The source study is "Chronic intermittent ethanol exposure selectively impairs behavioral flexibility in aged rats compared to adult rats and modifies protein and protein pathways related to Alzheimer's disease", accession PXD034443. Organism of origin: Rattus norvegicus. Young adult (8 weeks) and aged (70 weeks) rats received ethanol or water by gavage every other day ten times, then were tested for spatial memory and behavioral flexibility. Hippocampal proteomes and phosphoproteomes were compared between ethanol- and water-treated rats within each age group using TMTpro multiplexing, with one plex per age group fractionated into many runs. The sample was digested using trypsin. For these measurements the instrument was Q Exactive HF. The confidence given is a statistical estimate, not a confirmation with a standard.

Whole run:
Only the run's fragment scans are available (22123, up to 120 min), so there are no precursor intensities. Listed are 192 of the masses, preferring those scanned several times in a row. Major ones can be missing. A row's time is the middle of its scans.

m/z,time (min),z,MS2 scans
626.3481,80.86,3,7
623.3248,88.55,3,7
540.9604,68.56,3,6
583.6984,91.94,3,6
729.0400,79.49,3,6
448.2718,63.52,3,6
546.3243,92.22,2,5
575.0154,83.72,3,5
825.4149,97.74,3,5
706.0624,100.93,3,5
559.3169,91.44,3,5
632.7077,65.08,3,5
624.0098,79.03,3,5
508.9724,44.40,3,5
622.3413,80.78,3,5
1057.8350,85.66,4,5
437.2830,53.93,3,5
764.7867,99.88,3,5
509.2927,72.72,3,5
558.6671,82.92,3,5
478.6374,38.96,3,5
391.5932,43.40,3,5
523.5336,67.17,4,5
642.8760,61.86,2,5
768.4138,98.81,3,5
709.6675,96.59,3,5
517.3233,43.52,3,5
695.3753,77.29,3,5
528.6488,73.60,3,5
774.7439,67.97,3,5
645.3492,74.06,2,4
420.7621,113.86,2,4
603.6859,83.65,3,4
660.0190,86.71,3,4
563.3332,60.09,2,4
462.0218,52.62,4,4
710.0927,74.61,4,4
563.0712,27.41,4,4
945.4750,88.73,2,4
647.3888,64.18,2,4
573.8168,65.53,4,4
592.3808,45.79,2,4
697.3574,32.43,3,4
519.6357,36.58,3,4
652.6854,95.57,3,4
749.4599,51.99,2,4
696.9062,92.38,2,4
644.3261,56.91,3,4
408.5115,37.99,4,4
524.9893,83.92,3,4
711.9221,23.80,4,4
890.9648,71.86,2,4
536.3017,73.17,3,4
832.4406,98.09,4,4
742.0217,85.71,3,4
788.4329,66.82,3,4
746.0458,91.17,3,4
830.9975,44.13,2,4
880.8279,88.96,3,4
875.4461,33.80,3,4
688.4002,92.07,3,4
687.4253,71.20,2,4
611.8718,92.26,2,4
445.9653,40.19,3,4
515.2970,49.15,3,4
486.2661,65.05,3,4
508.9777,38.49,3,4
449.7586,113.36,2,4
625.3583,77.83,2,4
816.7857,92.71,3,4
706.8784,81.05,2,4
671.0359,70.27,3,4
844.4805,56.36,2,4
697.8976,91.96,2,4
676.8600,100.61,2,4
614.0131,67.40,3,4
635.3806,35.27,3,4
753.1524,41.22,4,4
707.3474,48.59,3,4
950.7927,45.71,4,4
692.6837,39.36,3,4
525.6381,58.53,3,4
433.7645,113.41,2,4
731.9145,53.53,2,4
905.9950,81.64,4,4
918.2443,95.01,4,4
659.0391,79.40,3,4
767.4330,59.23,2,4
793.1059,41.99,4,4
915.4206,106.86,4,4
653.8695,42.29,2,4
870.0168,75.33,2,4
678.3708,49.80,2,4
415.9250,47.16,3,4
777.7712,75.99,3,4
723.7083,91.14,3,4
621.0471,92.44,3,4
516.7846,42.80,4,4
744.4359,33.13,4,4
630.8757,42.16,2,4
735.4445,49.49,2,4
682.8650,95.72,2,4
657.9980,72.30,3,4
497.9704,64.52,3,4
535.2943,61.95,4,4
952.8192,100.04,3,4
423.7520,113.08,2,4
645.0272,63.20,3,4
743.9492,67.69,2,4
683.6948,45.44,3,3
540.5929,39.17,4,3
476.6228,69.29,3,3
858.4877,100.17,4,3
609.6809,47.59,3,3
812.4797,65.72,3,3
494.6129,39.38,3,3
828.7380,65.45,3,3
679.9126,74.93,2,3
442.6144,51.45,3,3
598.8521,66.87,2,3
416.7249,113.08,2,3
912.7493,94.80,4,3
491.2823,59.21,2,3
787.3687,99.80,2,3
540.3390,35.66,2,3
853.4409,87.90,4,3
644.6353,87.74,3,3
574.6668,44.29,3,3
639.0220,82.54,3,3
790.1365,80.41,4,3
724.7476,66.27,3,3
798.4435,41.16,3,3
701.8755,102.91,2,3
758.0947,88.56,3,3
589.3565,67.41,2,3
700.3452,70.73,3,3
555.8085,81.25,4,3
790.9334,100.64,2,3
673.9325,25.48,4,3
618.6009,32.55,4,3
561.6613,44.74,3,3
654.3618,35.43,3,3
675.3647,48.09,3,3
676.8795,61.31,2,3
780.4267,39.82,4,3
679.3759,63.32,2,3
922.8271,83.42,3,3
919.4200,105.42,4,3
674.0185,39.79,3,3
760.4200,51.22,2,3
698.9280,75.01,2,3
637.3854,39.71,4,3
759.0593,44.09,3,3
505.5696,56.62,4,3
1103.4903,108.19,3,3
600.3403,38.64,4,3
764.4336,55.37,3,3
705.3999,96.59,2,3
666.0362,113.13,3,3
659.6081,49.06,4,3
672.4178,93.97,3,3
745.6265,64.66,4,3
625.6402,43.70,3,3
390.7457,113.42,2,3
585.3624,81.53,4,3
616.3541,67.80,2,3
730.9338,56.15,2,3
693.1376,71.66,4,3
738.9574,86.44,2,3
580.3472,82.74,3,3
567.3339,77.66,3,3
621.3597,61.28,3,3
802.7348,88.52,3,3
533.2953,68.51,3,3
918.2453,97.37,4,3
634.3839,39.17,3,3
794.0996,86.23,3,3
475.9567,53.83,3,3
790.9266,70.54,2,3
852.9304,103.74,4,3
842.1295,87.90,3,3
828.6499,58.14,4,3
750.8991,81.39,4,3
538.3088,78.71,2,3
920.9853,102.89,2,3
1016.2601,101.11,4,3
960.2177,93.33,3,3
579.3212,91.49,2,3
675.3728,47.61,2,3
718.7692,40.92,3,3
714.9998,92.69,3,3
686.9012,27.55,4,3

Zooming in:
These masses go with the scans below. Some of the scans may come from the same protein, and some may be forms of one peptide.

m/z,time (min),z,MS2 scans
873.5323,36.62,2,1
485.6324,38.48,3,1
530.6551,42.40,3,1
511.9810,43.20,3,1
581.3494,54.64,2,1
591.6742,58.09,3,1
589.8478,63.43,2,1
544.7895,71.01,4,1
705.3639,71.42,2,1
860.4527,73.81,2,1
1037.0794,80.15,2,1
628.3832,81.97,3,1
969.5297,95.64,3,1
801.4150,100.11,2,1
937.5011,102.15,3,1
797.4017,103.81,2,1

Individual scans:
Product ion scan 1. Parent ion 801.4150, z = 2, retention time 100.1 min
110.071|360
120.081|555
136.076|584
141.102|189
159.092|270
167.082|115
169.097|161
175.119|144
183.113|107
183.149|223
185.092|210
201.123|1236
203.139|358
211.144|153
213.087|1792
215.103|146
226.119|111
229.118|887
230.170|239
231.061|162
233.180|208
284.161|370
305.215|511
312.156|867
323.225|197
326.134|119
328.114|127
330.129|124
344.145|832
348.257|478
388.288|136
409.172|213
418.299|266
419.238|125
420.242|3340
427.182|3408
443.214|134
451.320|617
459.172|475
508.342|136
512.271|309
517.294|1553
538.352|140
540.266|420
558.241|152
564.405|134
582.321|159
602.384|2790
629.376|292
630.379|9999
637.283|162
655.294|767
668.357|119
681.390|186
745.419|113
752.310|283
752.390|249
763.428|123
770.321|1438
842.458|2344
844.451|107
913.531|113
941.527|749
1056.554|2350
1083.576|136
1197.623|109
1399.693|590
Labelled peaks: 203.139 (y2) | 420.242 (b1) | 517.294 (b2) | 630.379 (b3) | 842.458 (b5) | 941.527 (b6) | 1056.554 (b7) | 1399.693 (b10) | 602.384 (a3) | 913.531 (a6) | 183.149 (internal PI-CO) | 185.092 (internal PD-CO) | 201.123 (internal DL-CO) | 211.144 (internal PI) | 213.087 (internal PD) | 215.103 (internal DV) | 229.118 (internal DL) | 231.061 (internal DD) | 312.156 (internal PDV) | 330.129 (internal DVD) | 344.145 (internal DLD) | 427.182 (internal PDVD) | 443.214 (internal DVDL) | 459.172 (internal DLDD) | 540.266 (internal PDVDL) | 655.294 (internal PDVDLD) | 305.215 (tag ion)
Likeliest peptide: [+304.2071]-DPIPDVDLDDLA 0.99
From: phosphatidate phosphatase (Lpin2, A0A0G2JY62)

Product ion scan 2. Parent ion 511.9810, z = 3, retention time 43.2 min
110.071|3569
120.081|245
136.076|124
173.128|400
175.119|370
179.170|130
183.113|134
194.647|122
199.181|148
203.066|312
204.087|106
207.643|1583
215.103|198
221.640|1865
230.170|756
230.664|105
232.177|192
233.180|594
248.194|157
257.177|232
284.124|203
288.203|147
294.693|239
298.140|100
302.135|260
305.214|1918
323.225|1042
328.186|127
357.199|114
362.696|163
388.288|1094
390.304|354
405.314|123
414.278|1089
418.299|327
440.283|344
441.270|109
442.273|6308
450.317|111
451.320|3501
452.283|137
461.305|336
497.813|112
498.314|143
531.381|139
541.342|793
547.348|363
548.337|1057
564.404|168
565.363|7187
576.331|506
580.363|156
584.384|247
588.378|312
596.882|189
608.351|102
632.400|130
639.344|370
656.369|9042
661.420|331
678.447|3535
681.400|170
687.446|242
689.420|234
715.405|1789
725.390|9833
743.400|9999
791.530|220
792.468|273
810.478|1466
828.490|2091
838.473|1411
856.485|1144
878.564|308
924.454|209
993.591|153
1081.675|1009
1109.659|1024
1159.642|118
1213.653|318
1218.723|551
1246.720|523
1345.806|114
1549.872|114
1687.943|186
Labelled peaks: 451.320 (y1) | 565.363 (y2) | 678.447 (y3) | 791.530 (y4) | 878.564 (y5) | 993.591 (y6) | 442.273 (b1) | 221.640 (b1^2+) | 541.342 (b2) | 656.369 (b3) | 743.400 (b4) | 856.485 (b5) | 547.348 (y2-H2O) | 548.337 (y2-NH3) | 661.420 (y3-NH3) | 725.390 (b4-H2O) | 838.473 (b5-H2O) | 414.278 (a1) | 715.405 (a4) | 828.490 (a5) | 203.066 (internal DS) | 215.103 (internal VD) | 284.124 (internal VDS-H2O) | 302.135 (internal VDS) | 110.071 (imm H) | 305.214 (tag ion)
Likeliest peptide: [+304.2071]-HVDSIINK[+304.2071] 0.99
From: MAP7 domain-containing protein 1 (Map7d1, A0A8I5ZM56)

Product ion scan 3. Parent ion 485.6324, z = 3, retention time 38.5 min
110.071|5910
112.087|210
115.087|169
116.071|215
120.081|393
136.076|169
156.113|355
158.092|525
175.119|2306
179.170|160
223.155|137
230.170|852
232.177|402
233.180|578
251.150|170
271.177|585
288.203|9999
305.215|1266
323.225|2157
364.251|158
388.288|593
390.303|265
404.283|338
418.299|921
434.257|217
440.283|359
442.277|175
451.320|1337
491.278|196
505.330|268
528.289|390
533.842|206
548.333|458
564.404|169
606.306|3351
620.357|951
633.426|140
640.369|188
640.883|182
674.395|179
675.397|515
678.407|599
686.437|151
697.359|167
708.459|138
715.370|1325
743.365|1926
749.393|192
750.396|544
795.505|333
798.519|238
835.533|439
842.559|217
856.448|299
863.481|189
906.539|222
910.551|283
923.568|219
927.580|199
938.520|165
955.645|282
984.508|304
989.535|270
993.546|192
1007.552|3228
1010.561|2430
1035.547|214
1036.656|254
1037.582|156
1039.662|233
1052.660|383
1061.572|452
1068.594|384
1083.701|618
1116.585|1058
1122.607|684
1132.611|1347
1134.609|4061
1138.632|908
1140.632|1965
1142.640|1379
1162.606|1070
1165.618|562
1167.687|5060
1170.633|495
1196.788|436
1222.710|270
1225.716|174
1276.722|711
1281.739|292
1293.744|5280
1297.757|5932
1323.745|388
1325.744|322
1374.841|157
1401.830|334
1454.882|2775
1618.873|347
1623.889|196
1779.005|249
Labelled peaks: 175.119 (y1) | 288.203 (y2) | 835.533 (y4) | 1037.582 (y6) | 418.299 (b1) | 505.330 (b2) | 620.357 (b3) | 1052.660 (b4) | 1167.687 (b5) | 640.883 (b6^2+) | 158.092 (y1-NH3) | 271.177 (y2-NH3) | 390.303 (a1) | 1454.882 (p) | 750.396 (internal SDK[+304.2071]D) | 112.087 (imm R-NH3) | 305.215 (tag ion)
Likeliest peptide: [+304.2071]-LSDK[+304.2071]DLR 0.99
From: Cytochrome P450 4A10 (Cyp4a10, P08516) (or a close relative)

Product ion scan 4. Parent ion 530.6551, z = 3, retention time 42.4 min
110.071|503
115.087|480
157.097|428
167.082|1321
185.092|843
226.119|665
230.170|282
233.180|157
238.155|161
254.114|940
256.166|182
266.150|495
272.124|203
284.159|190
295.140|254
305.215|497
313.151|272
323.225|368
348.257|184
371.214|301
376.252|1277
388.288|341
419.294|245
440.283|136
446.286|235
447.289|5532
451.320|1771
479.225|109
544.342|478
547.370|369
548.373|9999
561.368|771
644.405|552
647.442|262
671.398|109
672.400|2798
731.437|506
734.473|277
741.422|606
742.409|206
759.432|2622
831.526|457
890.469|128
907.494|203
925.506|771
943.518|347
Labelled peaks: 451.320 (y1) | 548.373 (y2) | 647.442 (y3) | 734.473 (y4) | 831.526 (y5) | 376.252 (b1) | 447.289 (b2) | 544.342 (b3) | 672.400 (b4) | 759.432 (b5) | 943.518 (b7) | 741.422 (b5-H2O) | 742.409 (b5-NH3) | 925.506 (b7-H2O) | 348.257 (a1) | 419.294 (a2) | 644.405 (a4) | 731.437 (a5) | 157.097 (internal SP-CO) | 167.082 (internal SP-H2O) | 185.092 (internal SP) | 226.119 (internal PQ) | 254.114 (internal SPS-H2O) | 266.150 (internal PSV-H2O) | 272.124 (internal SPS) | 284.159 (internal PSV) | 295.140 (internal PQS-H2O) | 313.151 (internal PQS) | 305.215 (tag ion)
Likeliest peptide: [+304.2071]-AAPQSPSVPK[+304.2071] 0.99
From: Nuclear pore complex protein Nup155 (Nup155, P37199)

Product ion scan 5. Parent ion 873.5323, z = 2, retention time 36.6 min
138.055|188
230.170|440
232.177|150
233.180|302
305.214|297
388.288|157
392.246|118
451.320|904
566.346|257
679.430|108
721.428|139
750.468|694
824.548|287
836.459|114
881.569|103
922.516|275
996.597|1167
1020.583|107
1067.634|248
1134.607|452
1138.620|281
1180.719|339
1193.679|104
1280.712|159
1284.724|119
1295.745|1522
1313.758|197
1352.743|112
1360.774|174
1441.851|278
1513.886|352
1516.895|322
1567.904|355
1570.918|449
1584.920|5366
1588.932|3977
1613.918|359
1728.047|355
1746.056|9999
Labelled peaks: 451.320 (y1) | 566.346 (y2) | 679.430 (y3) | 750.468 (y4) | 922.516 (y6) | 392.246 (b1) | 824.548 (b2) | 881.569 (b3) | 996.597 (b4) | 1067.634 (b5) | 1180.719 (b6) | 1295.745 (b7) | 1746.056 (p) | 305.214 (tag ion)
Likeliest peptide: [+304.2071]-SK[+304.2071]GDALDK[+304.2071] 0.99
From: BAR/IMD domain-containing adapter protein 2 (Baiap2, Q6GMN2)

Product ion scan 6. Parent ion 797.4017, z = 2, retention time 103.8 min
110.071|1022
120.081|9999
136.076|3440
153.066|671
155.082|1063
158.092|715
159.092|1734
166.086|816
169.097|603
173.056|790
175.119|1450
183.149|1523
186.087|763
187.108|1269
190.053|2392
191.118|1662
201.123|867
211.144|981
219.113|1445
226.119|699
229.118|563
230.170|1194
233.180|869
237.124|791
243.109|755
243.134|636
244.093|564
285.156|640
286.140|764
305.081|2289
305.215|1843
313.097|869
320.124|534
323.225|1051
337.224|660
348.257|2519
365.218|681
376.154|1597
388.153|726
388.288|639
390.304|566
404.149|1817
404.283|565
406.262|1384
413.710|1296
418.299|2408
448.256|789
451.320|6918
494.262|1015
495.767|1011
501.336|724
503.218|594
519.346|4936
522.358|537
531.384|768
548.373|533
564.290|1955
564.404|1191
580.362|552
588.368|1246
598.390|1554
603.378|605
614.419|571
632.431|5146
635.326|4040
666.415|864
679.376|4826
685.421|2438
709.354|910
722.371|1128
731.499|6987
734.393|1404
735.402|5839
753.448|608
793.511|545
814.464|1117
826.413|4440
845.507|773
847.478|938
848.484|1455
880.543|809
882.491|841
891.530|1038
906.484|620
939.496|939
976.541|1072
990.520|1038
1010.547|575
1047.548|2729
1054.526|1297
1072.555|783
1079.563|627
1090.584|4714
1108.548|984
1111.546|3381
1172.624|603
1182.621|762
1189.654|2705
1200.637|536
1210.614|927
Labelled peaks: 166.086 (y1) | 237.124 (y2) | 406.262 (b1) | 519.346 (b2) | 679.376 (b3) | 826.413 (b4) | 939.496 (b5) | 1054.526 (b6) | 1111.546 (b7) | 1210.614 (b8) | 219.113 (y2-H2O) | 501.336 (b2-H2O) | 990.520 (b6-CH4SO) | 1047.548 (b7-CH4SO) | 1182.621 (a8) | 286.140 (internal LDG) | 376.154 (internal M[+15.9949]LD) | 120.081 (imm F) | 305.215 (tag ion)
Likeliest peptide: [+304.2071]-TIC[+57.0215]M[+15.9949]LDGVFAF 0.99
From: Asparagine synthetase [glutamine-hydrolyzing] (Asns, P49088)

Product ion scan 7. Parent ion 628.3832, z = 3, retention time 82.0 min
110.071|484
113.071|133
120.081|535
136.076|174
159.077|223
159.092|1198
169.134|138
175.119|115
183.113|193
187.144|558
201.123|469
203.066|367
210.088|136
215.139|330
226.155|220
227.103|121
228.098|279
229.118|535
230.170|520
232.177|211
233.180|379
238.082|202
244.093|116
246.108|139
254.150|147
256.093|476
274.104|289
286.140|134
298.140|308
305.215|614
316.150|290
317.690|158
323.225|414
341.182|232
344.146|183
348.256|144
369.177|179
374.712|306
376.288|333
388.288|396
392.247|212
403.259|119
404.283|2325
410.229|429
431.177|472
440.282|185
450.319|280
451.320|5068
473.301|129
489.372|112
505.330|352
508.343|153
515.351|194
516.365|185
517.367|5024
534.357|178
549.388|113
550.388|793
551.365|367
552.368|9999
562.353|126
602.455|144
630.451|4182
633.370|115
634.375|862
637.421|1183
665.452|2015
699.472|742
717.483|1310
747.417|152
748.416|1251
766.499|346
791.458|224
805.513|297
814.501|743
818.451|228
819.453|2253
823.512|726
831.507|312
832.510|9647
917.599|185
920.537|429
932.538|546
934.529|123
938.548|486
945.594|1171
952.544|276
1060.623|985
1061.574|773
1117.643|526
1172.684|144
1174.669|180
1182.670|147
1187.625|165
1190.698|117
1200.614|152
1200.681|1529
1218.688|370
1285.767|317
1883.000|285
Labelled peaks: 451.320 (y1) | 552.368 (y2) | 665.452 (y3) | 766.499 (y4) | 938.548 (y6) | 404.283 (b1) | 517.367 (b2) | 630.451 (b3) | 717.483 (b4) | 832.510 (b5) | 945.594 (b6) | 1060.623 (b7) | 1117.643 (b8) | 1218.688 (b9) | 534.357 (y2-H2O) | 805.513 (y5-H2O) | 403.259 (y5-H2O^2+) | 920.537 (y6-H2O) | 699.472 (b4-H2O) | 814.501 (b5-H2O) | 1200.681 (b9-H2O) | 376.288 (a1) | 489.372 (a2) | 602.455 (a3) | 917.599 (a6) | 1190.698 (a9) | 159.077 (internal GT) | 183.113 (internal IS-H2O) | 187.144 (internal TI-CO) | 201.123 (internal IS) | 203.066 (internal SD) | 215.139 (internal TI) | 229.118 (internal DI) | 256.093 (internal DGT-H2O) | 274.104 (internal DGT) | 286.140 (internal IDG) | 298.140 (internal ISD-H2O) | 316.150 (internal ISD) | 344.146 (internal DID) | 431.177 (internal SDID) | 305.215 (tag ion)
Likeliest peptide: [+304.2071]-VIISDIDGTITK[+304.2071] 0.99
From: phosphatidate phosphatase (Lpin2, A0A0G2JY62)
Likely interfering peptide: [+304.2071]-SLENAIEWSVK[+304.2071], charge 3, m/z 628.70; its peaks: 505.330 (b2) | 550.388 (y2) | 634.375 (b3) | 637.421 (y3) | 748.416 (b4) | 819.453 (b5) | 932.538 (b6) | 952.544 (y5) | 1061.574 (b7)

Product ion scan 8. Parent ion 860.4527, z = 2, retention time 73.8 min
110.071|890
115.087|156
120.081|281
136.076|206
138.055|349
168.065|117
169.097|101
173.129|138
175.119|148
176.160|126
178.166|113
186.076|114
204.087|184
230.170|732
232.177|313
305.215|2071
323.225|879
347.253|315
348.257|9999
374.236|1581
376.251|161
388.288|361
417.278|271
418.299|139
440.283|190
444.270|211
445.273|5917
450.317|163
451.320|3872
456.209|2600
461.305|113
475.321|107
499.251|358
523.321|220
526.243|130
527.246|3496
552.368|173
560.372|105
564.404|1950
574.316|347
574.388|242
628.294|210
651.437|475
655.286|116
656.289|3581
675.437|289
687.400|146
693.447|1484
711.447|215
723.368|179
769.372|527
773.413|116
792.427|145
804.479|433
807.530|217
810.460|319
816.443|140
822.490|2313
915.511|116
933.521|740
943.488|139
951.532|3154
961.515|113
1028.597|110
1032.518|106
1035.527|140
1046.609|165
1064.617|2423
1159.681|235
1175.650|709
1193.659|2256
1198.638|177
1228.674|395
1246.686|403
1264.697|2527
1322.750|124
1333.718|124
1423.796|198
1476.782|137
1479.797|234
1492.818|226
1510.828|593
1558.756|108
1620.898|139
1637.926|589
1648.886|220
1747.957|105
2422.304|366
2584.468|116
Labelled peaks: 451.320 (y1) | 564.404 (y2) | 693.447 (y3) | 822.490 (y4) | 951.532 (y5) | 1064.617 (y6) | 1193.659 (y7) | 1264.697 (y8) | 456.209 (b1) | 527.246 (b2) | 656.289 (b3) | 769.372 (b4) | 675.437 (y3-H2O) | 804.479 (y4-H2O) | 933.521 (y5-H2O) | 1046.609 (y6-H2O) | 1175.650 (y7-H2O) | 1246.686 (y8-H2O) | 499.251 (a2) | 628.294 (a3) | 305.215 (tag ion)
Likeliest peptide: [+304.2071]-C[+47.9847]AELEEELK[+304.2071] 0.90
From: Tropomyosin alpha-1 chain (Tpm1, P04692)

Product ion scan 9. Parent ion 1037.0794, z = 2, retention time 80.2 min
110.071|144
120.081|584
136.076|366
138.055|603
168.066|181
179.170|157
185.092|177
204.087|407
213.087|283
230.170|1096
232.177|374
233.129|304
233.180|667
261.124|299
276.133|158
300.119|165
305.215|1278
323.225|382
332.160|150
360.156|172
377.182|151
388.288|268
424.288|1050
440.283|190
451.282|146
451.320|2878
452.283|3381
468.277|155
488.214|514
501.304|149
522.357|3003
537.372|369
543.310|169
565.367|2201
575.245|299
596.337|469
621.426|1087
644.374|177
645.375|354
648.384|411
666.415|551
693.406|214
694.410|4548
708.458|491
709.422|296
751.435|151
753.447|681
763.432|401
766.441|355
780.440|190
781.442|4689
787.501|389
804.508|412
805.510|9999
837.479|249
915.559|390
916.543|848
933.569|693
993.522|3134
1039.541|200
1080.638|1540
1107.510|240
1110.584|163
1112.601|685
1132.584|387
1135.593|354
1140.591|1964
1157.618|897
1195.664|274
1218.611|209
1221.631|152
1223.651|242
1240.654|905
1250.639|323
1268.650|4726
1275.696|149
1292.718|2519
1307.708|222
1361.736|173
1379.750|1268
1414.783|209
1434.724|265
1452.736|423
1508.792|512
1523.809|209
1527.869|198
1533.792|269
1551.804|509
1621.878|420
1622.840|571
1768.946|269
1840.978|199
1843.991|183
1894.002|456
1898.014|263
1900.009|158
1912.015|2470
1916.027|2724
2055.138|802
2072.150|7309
Labelled peaks: 451.320 (y1) | 522.357 (y2) | 621.426 (y3) | 708.458 (y4) | 805.510 (y5) | 933.569 (y6) | 1080.638 (y7) | 1195.664 (y8) | 1292.718 (y9) | 1379.750 (y10) | 1508.792 (y11) | 1621.878 (y12) | 452.283 (b1) | 565.367 (b2) | 694.410 (b3) | 781.442 (b4) | 993.522 (b6) | 1140.591 (b7) | 1268.650 (b8) | 1452.736 (b10) | 1551.804 (b11) | 1622.840 (b12) | 787.501 (y5-H2O) | 915.559 (y6-H2O) | 916.543 (y6-NH3) | 1275.696 (y9-NH3) | 1361.736 (y10-H2O) | 763.432 (b4-H2O) | 1250.639 (b8-H2O) | 1434.724 (b10-H2O) | 1533.792 (b11-H2O) | 424.288 (a1) | 537.372 (a2) | 666.415 (a3) | 753.447 (a4) | 1112.601 (a7) | 1240.654 (a8) | 1523.809 (a11) | 185.092 (internal SP) | 213.087 (internal PD) | 276.133 (internal FQ) | 300.119 (internal SPD) | 360.156 (internal PDF) | 488.214 (internal PDFQ) | 120.081 (imm F) | 305.215 (tag ion)
Likeliest peptide: [+304.2071]-FLESPDFQPSVAK[+304.2071] 0.99
From: Serine/threonine-protein phosphatase 2A 56 kDa regulatory subunit beta isoform (Ppp2r5b, Q80W83)

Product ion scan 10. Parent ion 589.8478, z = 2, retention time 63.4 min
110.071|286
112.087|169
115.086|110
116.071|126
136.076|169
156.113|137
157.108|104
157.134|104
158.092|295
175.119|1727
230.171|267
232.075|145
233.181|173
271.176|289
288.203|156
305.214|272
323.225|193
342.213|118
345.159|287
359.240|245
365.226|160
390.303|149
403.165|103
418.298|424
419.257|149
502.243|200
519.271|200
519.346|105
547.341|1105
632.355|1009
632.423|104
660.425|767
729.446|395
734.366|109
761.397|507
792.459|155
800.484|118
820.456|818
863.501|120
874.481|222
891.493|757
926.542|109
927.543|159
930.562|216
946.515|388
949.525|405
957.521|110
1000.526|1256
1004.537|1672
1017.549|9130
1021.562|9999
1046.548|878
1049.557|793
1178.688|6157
Labelled peaks: 175.119 (y1) | 288.203 (y2) | 359.240 (y3) | 519.271 (y4) | 632.355 (y5) | 761.397 (y6) | 418.298 (b1) | 547.341 (b2) | 660.425 (b3) | 820.456 (b4) | 891.493 (b5) | 157.108 (y1-H2O) | 158.092 (y1-NH3) | 271.176 (y2-NH3) | 342.213 (y3-NH3) | 502.243 (y4-NH3) | 390.303 (a1) | 519.346 (a2) | 792.459 (a4) | 863.501 (a5) | 1178.688 (p) | 345.159 (internal IC[+57.0215]A) | 403.165 (internal EIC[+57.0215]) | 112.087 (imm R-NH3) | 305.214 (tag ion)
Likeliest peptide: [+304.2071]-LEIC[+57.0215]ALR 0.90; else [+304.2071]-LELC[+57.0215]ALR 0.05
These differ only by I and L, which have the same mass.
From: Exocyst complex component 2 (Exoc2, O54921)

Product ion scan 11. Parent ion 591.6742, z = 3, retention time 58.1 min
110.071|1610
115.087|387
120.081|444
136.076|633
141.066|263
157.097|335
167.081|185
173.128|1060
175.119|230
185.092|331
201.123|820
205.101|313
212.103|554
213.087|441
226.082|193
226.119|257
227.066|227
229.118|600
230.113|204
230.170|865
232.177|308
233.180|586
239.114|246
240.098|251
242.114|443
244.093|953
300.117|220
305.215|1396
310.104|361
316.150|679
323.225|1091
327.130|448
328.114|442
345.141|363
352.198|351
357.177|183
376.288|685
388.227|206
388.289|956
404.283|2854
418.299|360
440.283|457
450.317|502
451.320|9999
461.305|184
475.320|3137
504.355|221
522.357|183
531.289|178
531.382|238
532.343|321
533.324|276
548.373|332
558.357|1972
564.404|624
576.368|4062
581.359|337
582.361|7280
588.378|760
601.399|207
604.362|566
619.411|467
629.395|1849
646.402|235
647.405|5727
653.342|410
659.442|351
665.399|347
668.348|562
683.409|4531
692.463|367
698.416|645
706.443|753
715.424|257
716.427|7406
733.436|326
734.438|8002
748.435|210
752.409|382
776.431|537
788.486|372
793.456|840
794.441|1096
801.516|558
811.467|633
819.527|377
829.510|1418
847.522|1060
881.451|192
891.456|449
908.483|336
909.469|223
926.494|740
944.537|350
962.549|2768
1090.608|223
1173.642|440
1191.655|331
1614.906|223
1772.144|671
Labelled peaks: 451.320 (y1) | 582.361 (y2) | 683.409 (y3) | 811.467 (y4) | 926.494 (y5) | 404.283 (b1) | 475.320 (b2) | 576.368 (b3) | 647.405 (b4) | 734.438 (b5) | 847.522 (b6) | 962.549 (b7) | 1090.608 (b8) | 1191.655 (b9) | 665.399 (y3-H2O) | 793.456 (y4-H2O) | 794.441 (y4-NH3) | 908.483 (y5-H2O) | 909.469 (y5-NH3) | 558.357 (b3-H2O) | 629.395 (b4-H2O) | 716.427 (b5-H2O) | 829.510 (b6-H2O) | 944.537 (b7-H2O) | 1173.642 (b9-H2O) | 376.288 (a1) | 548.373 (a3) | 619.411 (a4) | 706.443 (a5) | 819.527 (a6) | 173.128 (internal SL-CO) | 201.123 (internal SL) | 212.103 (internal QT-H2O) | 229.118 (internal LD) | 230.113 (internal QT) | 244.093 (internal DQ) | 316.150 (internal SLD) | 327.130 (internal DQT-H2O) | 345.141 (internal DQT) | 357.177 (internal LDQ) | 305.215 (tag ion)
Likeliest peptide: [+304.2071]-VATASLDQTMK[+304.2071] 0.99
From: WD repeat-containing protein 18 (Wdr18, Q499N3)

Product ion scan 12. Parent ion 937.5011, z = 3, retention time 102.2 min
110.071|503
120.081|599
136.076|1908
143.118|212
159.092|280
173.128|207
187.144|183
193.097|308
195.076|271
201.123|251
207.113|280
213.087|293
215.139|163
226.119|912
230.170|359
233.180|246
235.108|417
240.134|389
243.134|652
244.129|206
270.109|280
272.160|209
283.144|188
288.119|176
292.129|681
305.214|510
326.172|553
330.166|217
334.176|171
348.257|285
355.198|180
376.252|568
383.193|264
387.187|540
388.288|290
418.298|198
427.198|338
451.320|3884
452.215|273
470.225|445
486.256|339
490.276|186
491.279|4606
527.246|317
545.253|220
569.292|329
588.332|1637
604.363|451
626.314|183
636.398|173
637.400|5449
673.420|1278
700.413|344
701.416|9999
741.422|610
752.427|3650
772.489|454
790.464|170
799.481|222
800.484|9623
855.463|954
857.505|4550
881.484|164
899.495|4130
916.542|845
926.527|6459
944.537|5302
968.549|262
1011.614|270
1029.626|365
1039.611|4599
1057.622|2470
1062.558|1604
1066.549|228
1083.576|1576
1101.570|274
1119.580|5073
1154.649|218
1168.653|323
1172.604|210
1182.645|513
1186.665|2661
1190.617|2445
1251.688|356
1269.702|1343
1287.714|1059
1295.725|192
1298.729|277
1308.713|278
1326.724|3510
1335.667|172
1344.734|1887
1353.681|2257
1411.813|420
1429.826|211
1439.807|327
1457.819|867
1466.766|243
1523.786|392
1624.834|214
Labelled peaks: 451.320 (y1) | 637.400 (y2) | 752.427 (y3) | 899.495 (y4) | 1062.558 (y5) | 1119.580 (y6) | 1190.617 (y7) | 1353.681 (y8) | 1466.766 (y9) | 1523.786 (y10) | 1624.834 (y11) | 376.252 (b1) | 491.279 (b2) | 588.332 (b3) | 701.416 (b4) | 800.484 (b5) | 857.505 (b6) | 944.537 (b7) | 1057.622 (b8) | 1186.665 (b9) | 1287.714 (b10) | 1344.734 (b11) | 1457.819 (b12) | 881.484 (y4-H2O) | 1101.570 (y6-H2O) | 1172.604 (y7-H2O) | 1335.667 (y8-H2O) | 926.527 (b7-H2O) | 1039.611 (b8-H2O) | 1168.653 (b9-H2O) | 1269.702 (b10-H2O) | 1326.724 (b11-H2O) | 1439.807 (b12-H2O) | 348.257 (a1) | 673.420 (a4) | 772.489 (a5) | 916.542 (a7) | 1029.626 (a8) | 1429.826 (a12) | 173.128 (internal SL-CO) | 201.123 (internal SL) | 207.113 (internal YA-CO) | 213.087 (internal DP) | 215.139 (internal LE-CO) | 226.119 (internal VGS-H2O) | 235.108 (internal YA) | 243.134 (internal LE) | 244.129 (internal VGS) | 270.109 (internal ETG-H2O) | 272.160 (internal TGI) | 288.119 (internal ETG) | 292.129 (internal YAG) | 326.172 (internal DPI) | 330.166 (internal SLE) | 334.176 (internal GIY) | 387.187 (internal GSLE) | 120.081 (imm F) | 136.076 (imm Y) | 159.092 (imm W) | 305.214 (tag ion)
Likeliest peptide: [+304.2071]-ADPIVGSLETGIYAGYFDWK[+304.2071] 0.99
From: Exocyst complex component 2 (Exoc2, O54921)

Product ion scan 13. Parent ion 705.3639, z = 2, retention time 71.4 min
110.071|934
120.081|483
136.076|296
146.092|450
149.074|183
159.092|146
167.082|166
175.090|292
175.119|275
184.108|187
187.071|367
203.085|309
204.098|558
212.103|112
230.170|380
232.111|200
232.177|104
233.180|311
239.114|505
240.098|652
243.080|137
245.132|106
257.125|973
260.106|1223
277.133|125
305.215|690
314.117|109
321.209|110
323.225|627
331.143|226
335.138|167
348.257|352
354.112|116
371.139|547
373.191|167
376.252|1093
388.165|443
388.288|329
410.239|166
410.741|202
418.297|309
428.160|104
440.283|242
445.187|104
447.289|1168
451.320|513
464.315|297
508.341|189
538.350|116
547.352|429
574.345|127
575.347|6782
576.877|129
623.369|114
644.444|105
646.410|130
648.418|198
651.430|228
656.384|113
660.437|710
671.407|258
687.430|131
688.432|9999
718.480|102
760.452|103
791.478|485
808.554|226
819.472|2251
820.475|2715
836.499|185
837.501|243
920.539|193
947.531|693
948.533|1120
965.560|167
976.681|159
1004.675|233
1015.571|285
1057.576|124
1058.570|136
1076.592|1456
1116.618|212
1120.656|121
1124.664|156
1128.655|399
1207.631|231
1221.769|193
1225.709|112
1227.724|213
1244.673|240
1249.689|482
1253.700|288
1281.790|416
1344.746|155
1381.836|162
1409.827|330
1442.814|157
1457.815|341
Labelled peaks: 204.098 (y2) | 335.138 (y3) | 376.252 (b1) | 447.289 (b2) | 575.347 (b3) | 688.432 (b4) | 819.472 (b5) | 947.531 (b6) | 187.071 (y2-NH3) | 445.187 (y4-H2O) | 671.407 (b4-NH3) | 1057.576 (b7-H2O) | 1058.570 (b7-NH3) | 348.257 (a1) | 547.352 (a3) | 660.437 (a4) | 791.478 (a5) | 175.090 (internal MA-CO) | 203.085 (internal MA) | 232.111 (internal MQ-CO) | 245.132 (internal LM) | 257.125 (internal QQ) | 260.106 (internal MQ) | 331.143 (internal QMA) | 373.191 (internal QLM) | 388.165 (internal MQQ) | 305.215 (tag ion)
Likeliest peptide: [+304.2071]-AAQLMQQMAN 0.99
From: BAR/IMD domain-containing adapter protein 2 (Baiap2, Q6GMN2)

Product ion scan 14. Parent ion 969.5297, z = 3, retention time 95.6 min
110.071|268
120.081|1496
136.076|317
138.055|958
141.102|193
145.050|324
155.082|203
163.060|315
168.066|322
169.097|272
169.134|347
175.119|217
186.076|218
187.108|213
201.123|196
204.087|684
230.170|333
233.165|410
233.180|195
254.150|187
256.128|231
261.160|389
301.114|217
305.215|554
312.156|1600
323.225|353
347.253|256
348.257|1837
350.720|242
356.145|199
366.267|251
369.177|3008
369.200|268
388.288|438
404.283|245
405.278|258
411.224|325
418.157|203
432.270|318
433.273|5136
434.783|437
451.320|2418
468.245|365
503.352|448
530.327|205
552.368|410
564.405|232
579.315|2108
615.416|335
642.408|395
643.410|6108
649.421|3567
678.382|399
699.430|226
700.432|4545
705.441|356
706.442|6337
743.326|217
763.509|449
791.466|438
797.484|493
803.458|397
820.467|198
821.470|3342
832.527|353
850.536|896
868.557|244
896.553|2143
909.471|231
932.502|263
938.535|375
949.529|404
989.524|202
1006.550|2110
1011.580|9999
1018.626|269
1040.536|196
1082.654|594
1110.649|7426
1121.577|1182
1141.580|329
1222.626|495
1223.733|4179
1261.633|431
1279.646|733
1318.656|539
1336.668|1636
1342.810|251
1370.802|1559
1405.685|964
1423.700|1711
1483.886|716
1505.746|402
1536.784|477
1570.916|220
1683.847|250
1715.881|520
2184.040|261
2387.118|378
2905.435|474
Labelled peaks: 451.320 (y1) | 552.368 (y2) | 649.421 (y3) | 706.442 (y4) | 821.470 (y5) | 949.529 (y6) | 1006.550 (y7) | 1121.577 (y8) | 1222.626 (y9) | 1279.646 (y10) | 1336.668 (y11) | 1423.700 (y12) | 1536.784 (y13) | 1683.847 (y14) | 433.273 (b1) | 530.327 (b2) | 643.410 (b3) | 700.432 (b4) | 797.484 (b5) | 896.553 (b6) | 1011.580 (b7) | 1110.649 (b8) | 1223.733 (b9) | 1370.802 (b10) | 1483.886 (b11) | 1570.916 (b12) | 803.458 (y5-H2O) | 932.502 (y6-NH3) | 989.524 (y7-NH3) | 1261.633 (y10-H2O) | 1318.656 (y11-H2O) | 1405.685 (y12-H2O) | 405.278 (a1) | 615.416 (a3) | 868.557 (a6) | 1082.654 (a8) | 1342.810 (a10) | 155.082 (internal GP) | 201.123 (internal LS) | 233.165 (internal LF-CO) | 254.150 (internal GPV) | 256.128 (internal GPT) | 261.160 (internal LF) | 301.114 (internal DGQ) | 312.156 (internal PVD) | 369.177 (internal GPVD) | 411.224 (internal PVDV) | 579.315 (internal PLGPVD) | 120.081 (imm F) | 305.215 (tag ion)
Likeliest peptide: [+304.2071]-QPLGPVDVLFLSGGTDGQDGPTK[+304.2071] 0.99
From: Glycerate kinase (Glyctk, Q0VGK3)

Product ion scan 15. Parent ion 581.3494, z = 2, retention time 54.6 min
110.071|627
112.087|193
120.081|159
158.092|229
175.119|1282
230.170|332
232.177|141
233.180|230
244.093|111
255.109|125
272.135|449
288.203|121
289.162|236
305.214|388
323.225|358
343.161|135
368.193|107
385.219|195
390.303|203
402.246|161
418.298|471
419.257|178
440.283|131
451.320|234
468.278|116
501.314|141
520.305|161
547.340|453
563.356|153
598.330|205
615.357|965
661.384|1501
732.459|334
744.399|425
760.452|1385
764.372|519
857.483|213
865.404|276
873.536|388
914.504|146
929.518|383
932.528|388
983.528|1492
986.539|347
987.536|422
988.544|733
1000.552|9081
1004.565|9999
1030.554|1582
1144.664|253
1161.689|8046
Labelled peaks: 175.119 (y1) | 289.162 (y2) | 402.246 (y3) | 501.314 (y4) | 615.357 (y5) | 744.399 (y6) | 418.298 (b1) | 547.340 (b2) | 661.384 (b3) | 760.452 (b4) | 873.536 (b5) | 158.092 (y1-NH3) | 272.135 (y2-NH3) | 385.219 (y3-NH3) | 598.330 (y5-NH3) | 390.303 (a1) | 732.459 (a4) | 1161.689 (p) | 112.087 (imm R-NH3) | 305.214 (tag ion)
Likeliest peptide: [+304.2071]-LENVLNR 0.99
From: Exocyst complex component 2 (Exoc2, O54921)

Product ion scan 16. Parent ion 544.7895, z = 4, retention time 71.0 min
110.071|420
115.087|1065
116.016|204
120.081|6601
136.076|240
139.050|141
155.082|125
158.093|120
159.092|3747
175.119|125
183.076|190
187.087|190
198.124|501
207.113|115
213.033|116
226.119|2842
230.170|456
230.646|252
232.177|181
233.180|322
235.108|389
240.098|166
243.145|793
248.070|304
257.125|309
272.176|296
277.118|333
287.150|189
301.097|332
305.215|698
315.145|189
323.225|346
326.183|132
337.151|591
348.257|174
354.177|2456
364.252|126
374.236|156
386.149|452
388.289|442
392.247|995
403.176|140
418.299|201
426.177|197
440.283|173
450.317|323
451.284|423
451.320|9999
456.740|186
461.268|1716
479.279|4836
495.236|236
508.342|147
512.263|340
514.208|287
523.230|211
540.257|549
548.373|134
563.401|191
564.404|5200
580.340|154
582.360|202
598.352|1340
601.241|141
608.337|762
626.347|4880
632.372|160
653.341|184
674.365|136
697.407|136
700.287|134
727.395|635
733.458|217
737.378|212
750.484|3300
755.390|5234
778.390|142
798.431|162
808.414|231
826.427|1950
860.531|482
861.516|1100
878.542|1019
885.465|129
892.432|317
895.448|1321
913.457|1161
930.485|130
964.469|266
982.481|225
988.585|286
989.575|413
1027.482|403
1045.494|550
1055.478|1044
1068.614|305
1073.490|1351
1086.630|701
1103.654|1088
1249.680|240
Labelled peaks: 451.320 (y1) | 564.404 (y2) | 750.484 (y3) | 878.542 (y4) | 1103.654 (y6) | 392.247 (b1) | 479.279 (b2) | 626.347 (b3) | 755.390 (b4) | 826.427 (b5) | 913.457 (b6) | 1073.490 (b7) | 733.458 (y3-NH3) | 860.531 (y4-H2O) | 861.516 (y4-NH3) | 989.575 (y5-NH3) | 1086.630 (y6-NH3) | 461.268 (b2-H2O) | 608.337 (b3-H2O) | 737.378 (b4-H2O) | 808.414 (b5-H2O) | 895.448 (b6-H2O) | 1055.478 (b7-H2O) | 364.252 (a1) | 451.284 (a2) | 598.352 (a3) | 727.395 (a4) | 798.431 (a5) | 885.465 (a6) | 1045.494 (a7) | 198.124 (internal PQ-CO) | 207.113 (internal SF-CO) | 226.119 (internal PQ) | 235.108 (internal SF) | 248.070 (internal SC[+57.0215]) | 257.125 (internal QQ) | 277.118 (internal FE) | 287.150 (internal QW-CO) | 315.145 (internal QW) | 354.177 (internal PQQ) | 386.149 (internal C[+57.0215]PQ) | 514.208 (internal C[+57.0215]PQQ) | 540.257 (internal PQQW) | 653.341 (internal PQQWI) | 120.081 (imm F) | 159.092 (imm W) | 305.215 (tag ion)
Likeliest peptide: [+304.2071]-SSFEASC[+57.0215]PQQWIK[+304.2071] 0.99
From: Cytochrome c oxidase assembly factor 6 (Coa6, A0ABK0LE58)

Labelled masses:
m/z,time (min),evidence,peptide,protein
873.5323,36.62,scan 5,[+304.2071]-SK[+304.2071]GDALDK[+304.2071],Baiap2
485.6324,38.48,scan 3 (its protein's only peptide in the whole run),[+304.2071]-LSDK[+304.2071]DLR,Cyp4a10 (or a close relative) (rests on one peptide)
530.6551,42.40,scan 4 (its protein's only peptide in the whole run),[+304.2071]-AAPQSPSVPK[+304.2071],Nup155 (rests on one peptide)
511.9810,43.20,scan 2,[+304.2071]-HVDSIINK[+304.2071],Map7d1
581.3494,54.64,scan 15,[+304.2071]-LENVLNR,Exoc2
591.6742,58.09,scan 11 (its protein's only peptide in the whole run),[+304.2071]-VATASLDQTMK[+304.2071],Wdr18 (rests on one peptide)
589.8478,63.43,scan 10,[+304.2071]-LEIC[+57.0215]ALR,Exoc2
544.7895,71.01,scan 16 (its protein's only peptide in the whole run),[+304.2071]-SSFEASC[+57.0215]PQQWIK[+304.2071],Coa6 (rests on one peptide)
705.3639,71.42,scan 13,[+304.2071]-AAQLMQQMAN,Baiap2
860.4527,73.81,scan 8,[+304.2071]-C[+47.9847]AELEEELK[+304.2071],Tpm1
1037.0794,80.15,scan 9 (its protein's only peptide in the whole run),[+304.2071]-FLESPDFQPSVAK[+304.2071],Ppp2r5b (rests on one peptide)
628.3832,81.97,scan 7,[+304.2071]-VIISDIDGTITK[+304.2071],Lpin2
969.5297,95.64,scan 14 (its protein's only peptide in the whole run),[+304.2071]-QPLGPVDVLFLSGGTDGQDGPTK[+304.2071],Glyctk (rests on one peptide)
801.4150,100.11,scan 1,[+304.2071]-DPIPDVDLDDLA,Lpin2
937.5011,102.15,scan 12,[+304.2071]-ADPIVGSLETGIYAGYFDWK[+304.2071],Exoc2
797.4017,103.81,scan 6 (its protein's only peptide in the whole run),[+304.2071]-TIC[+57.0215]M[+15.9949]LDGVFAF,Asns (rests on one peptide)

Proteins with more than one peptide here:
- Scans 1 and 7: 2 peptides of phosphatidate phosphatase (Lpin2, A0A0G2JY62). These scans cover residues 721-732 and 921-932 of its 932 residues.
- Scans 5 and 13: 2 peptides of BAR/IMD domain-containing adapter protein 2 (Baiap2, Q6GMN2). These scans cover residues 129-136 and 240-249 of its 535 residues.
- Scans 10, 12 and 15: 3 peptides of Exocyst complex component 2 (Exoc2, O54921). These scans cover residues 242-248, 768-787 and 856-862 of its 924 residues.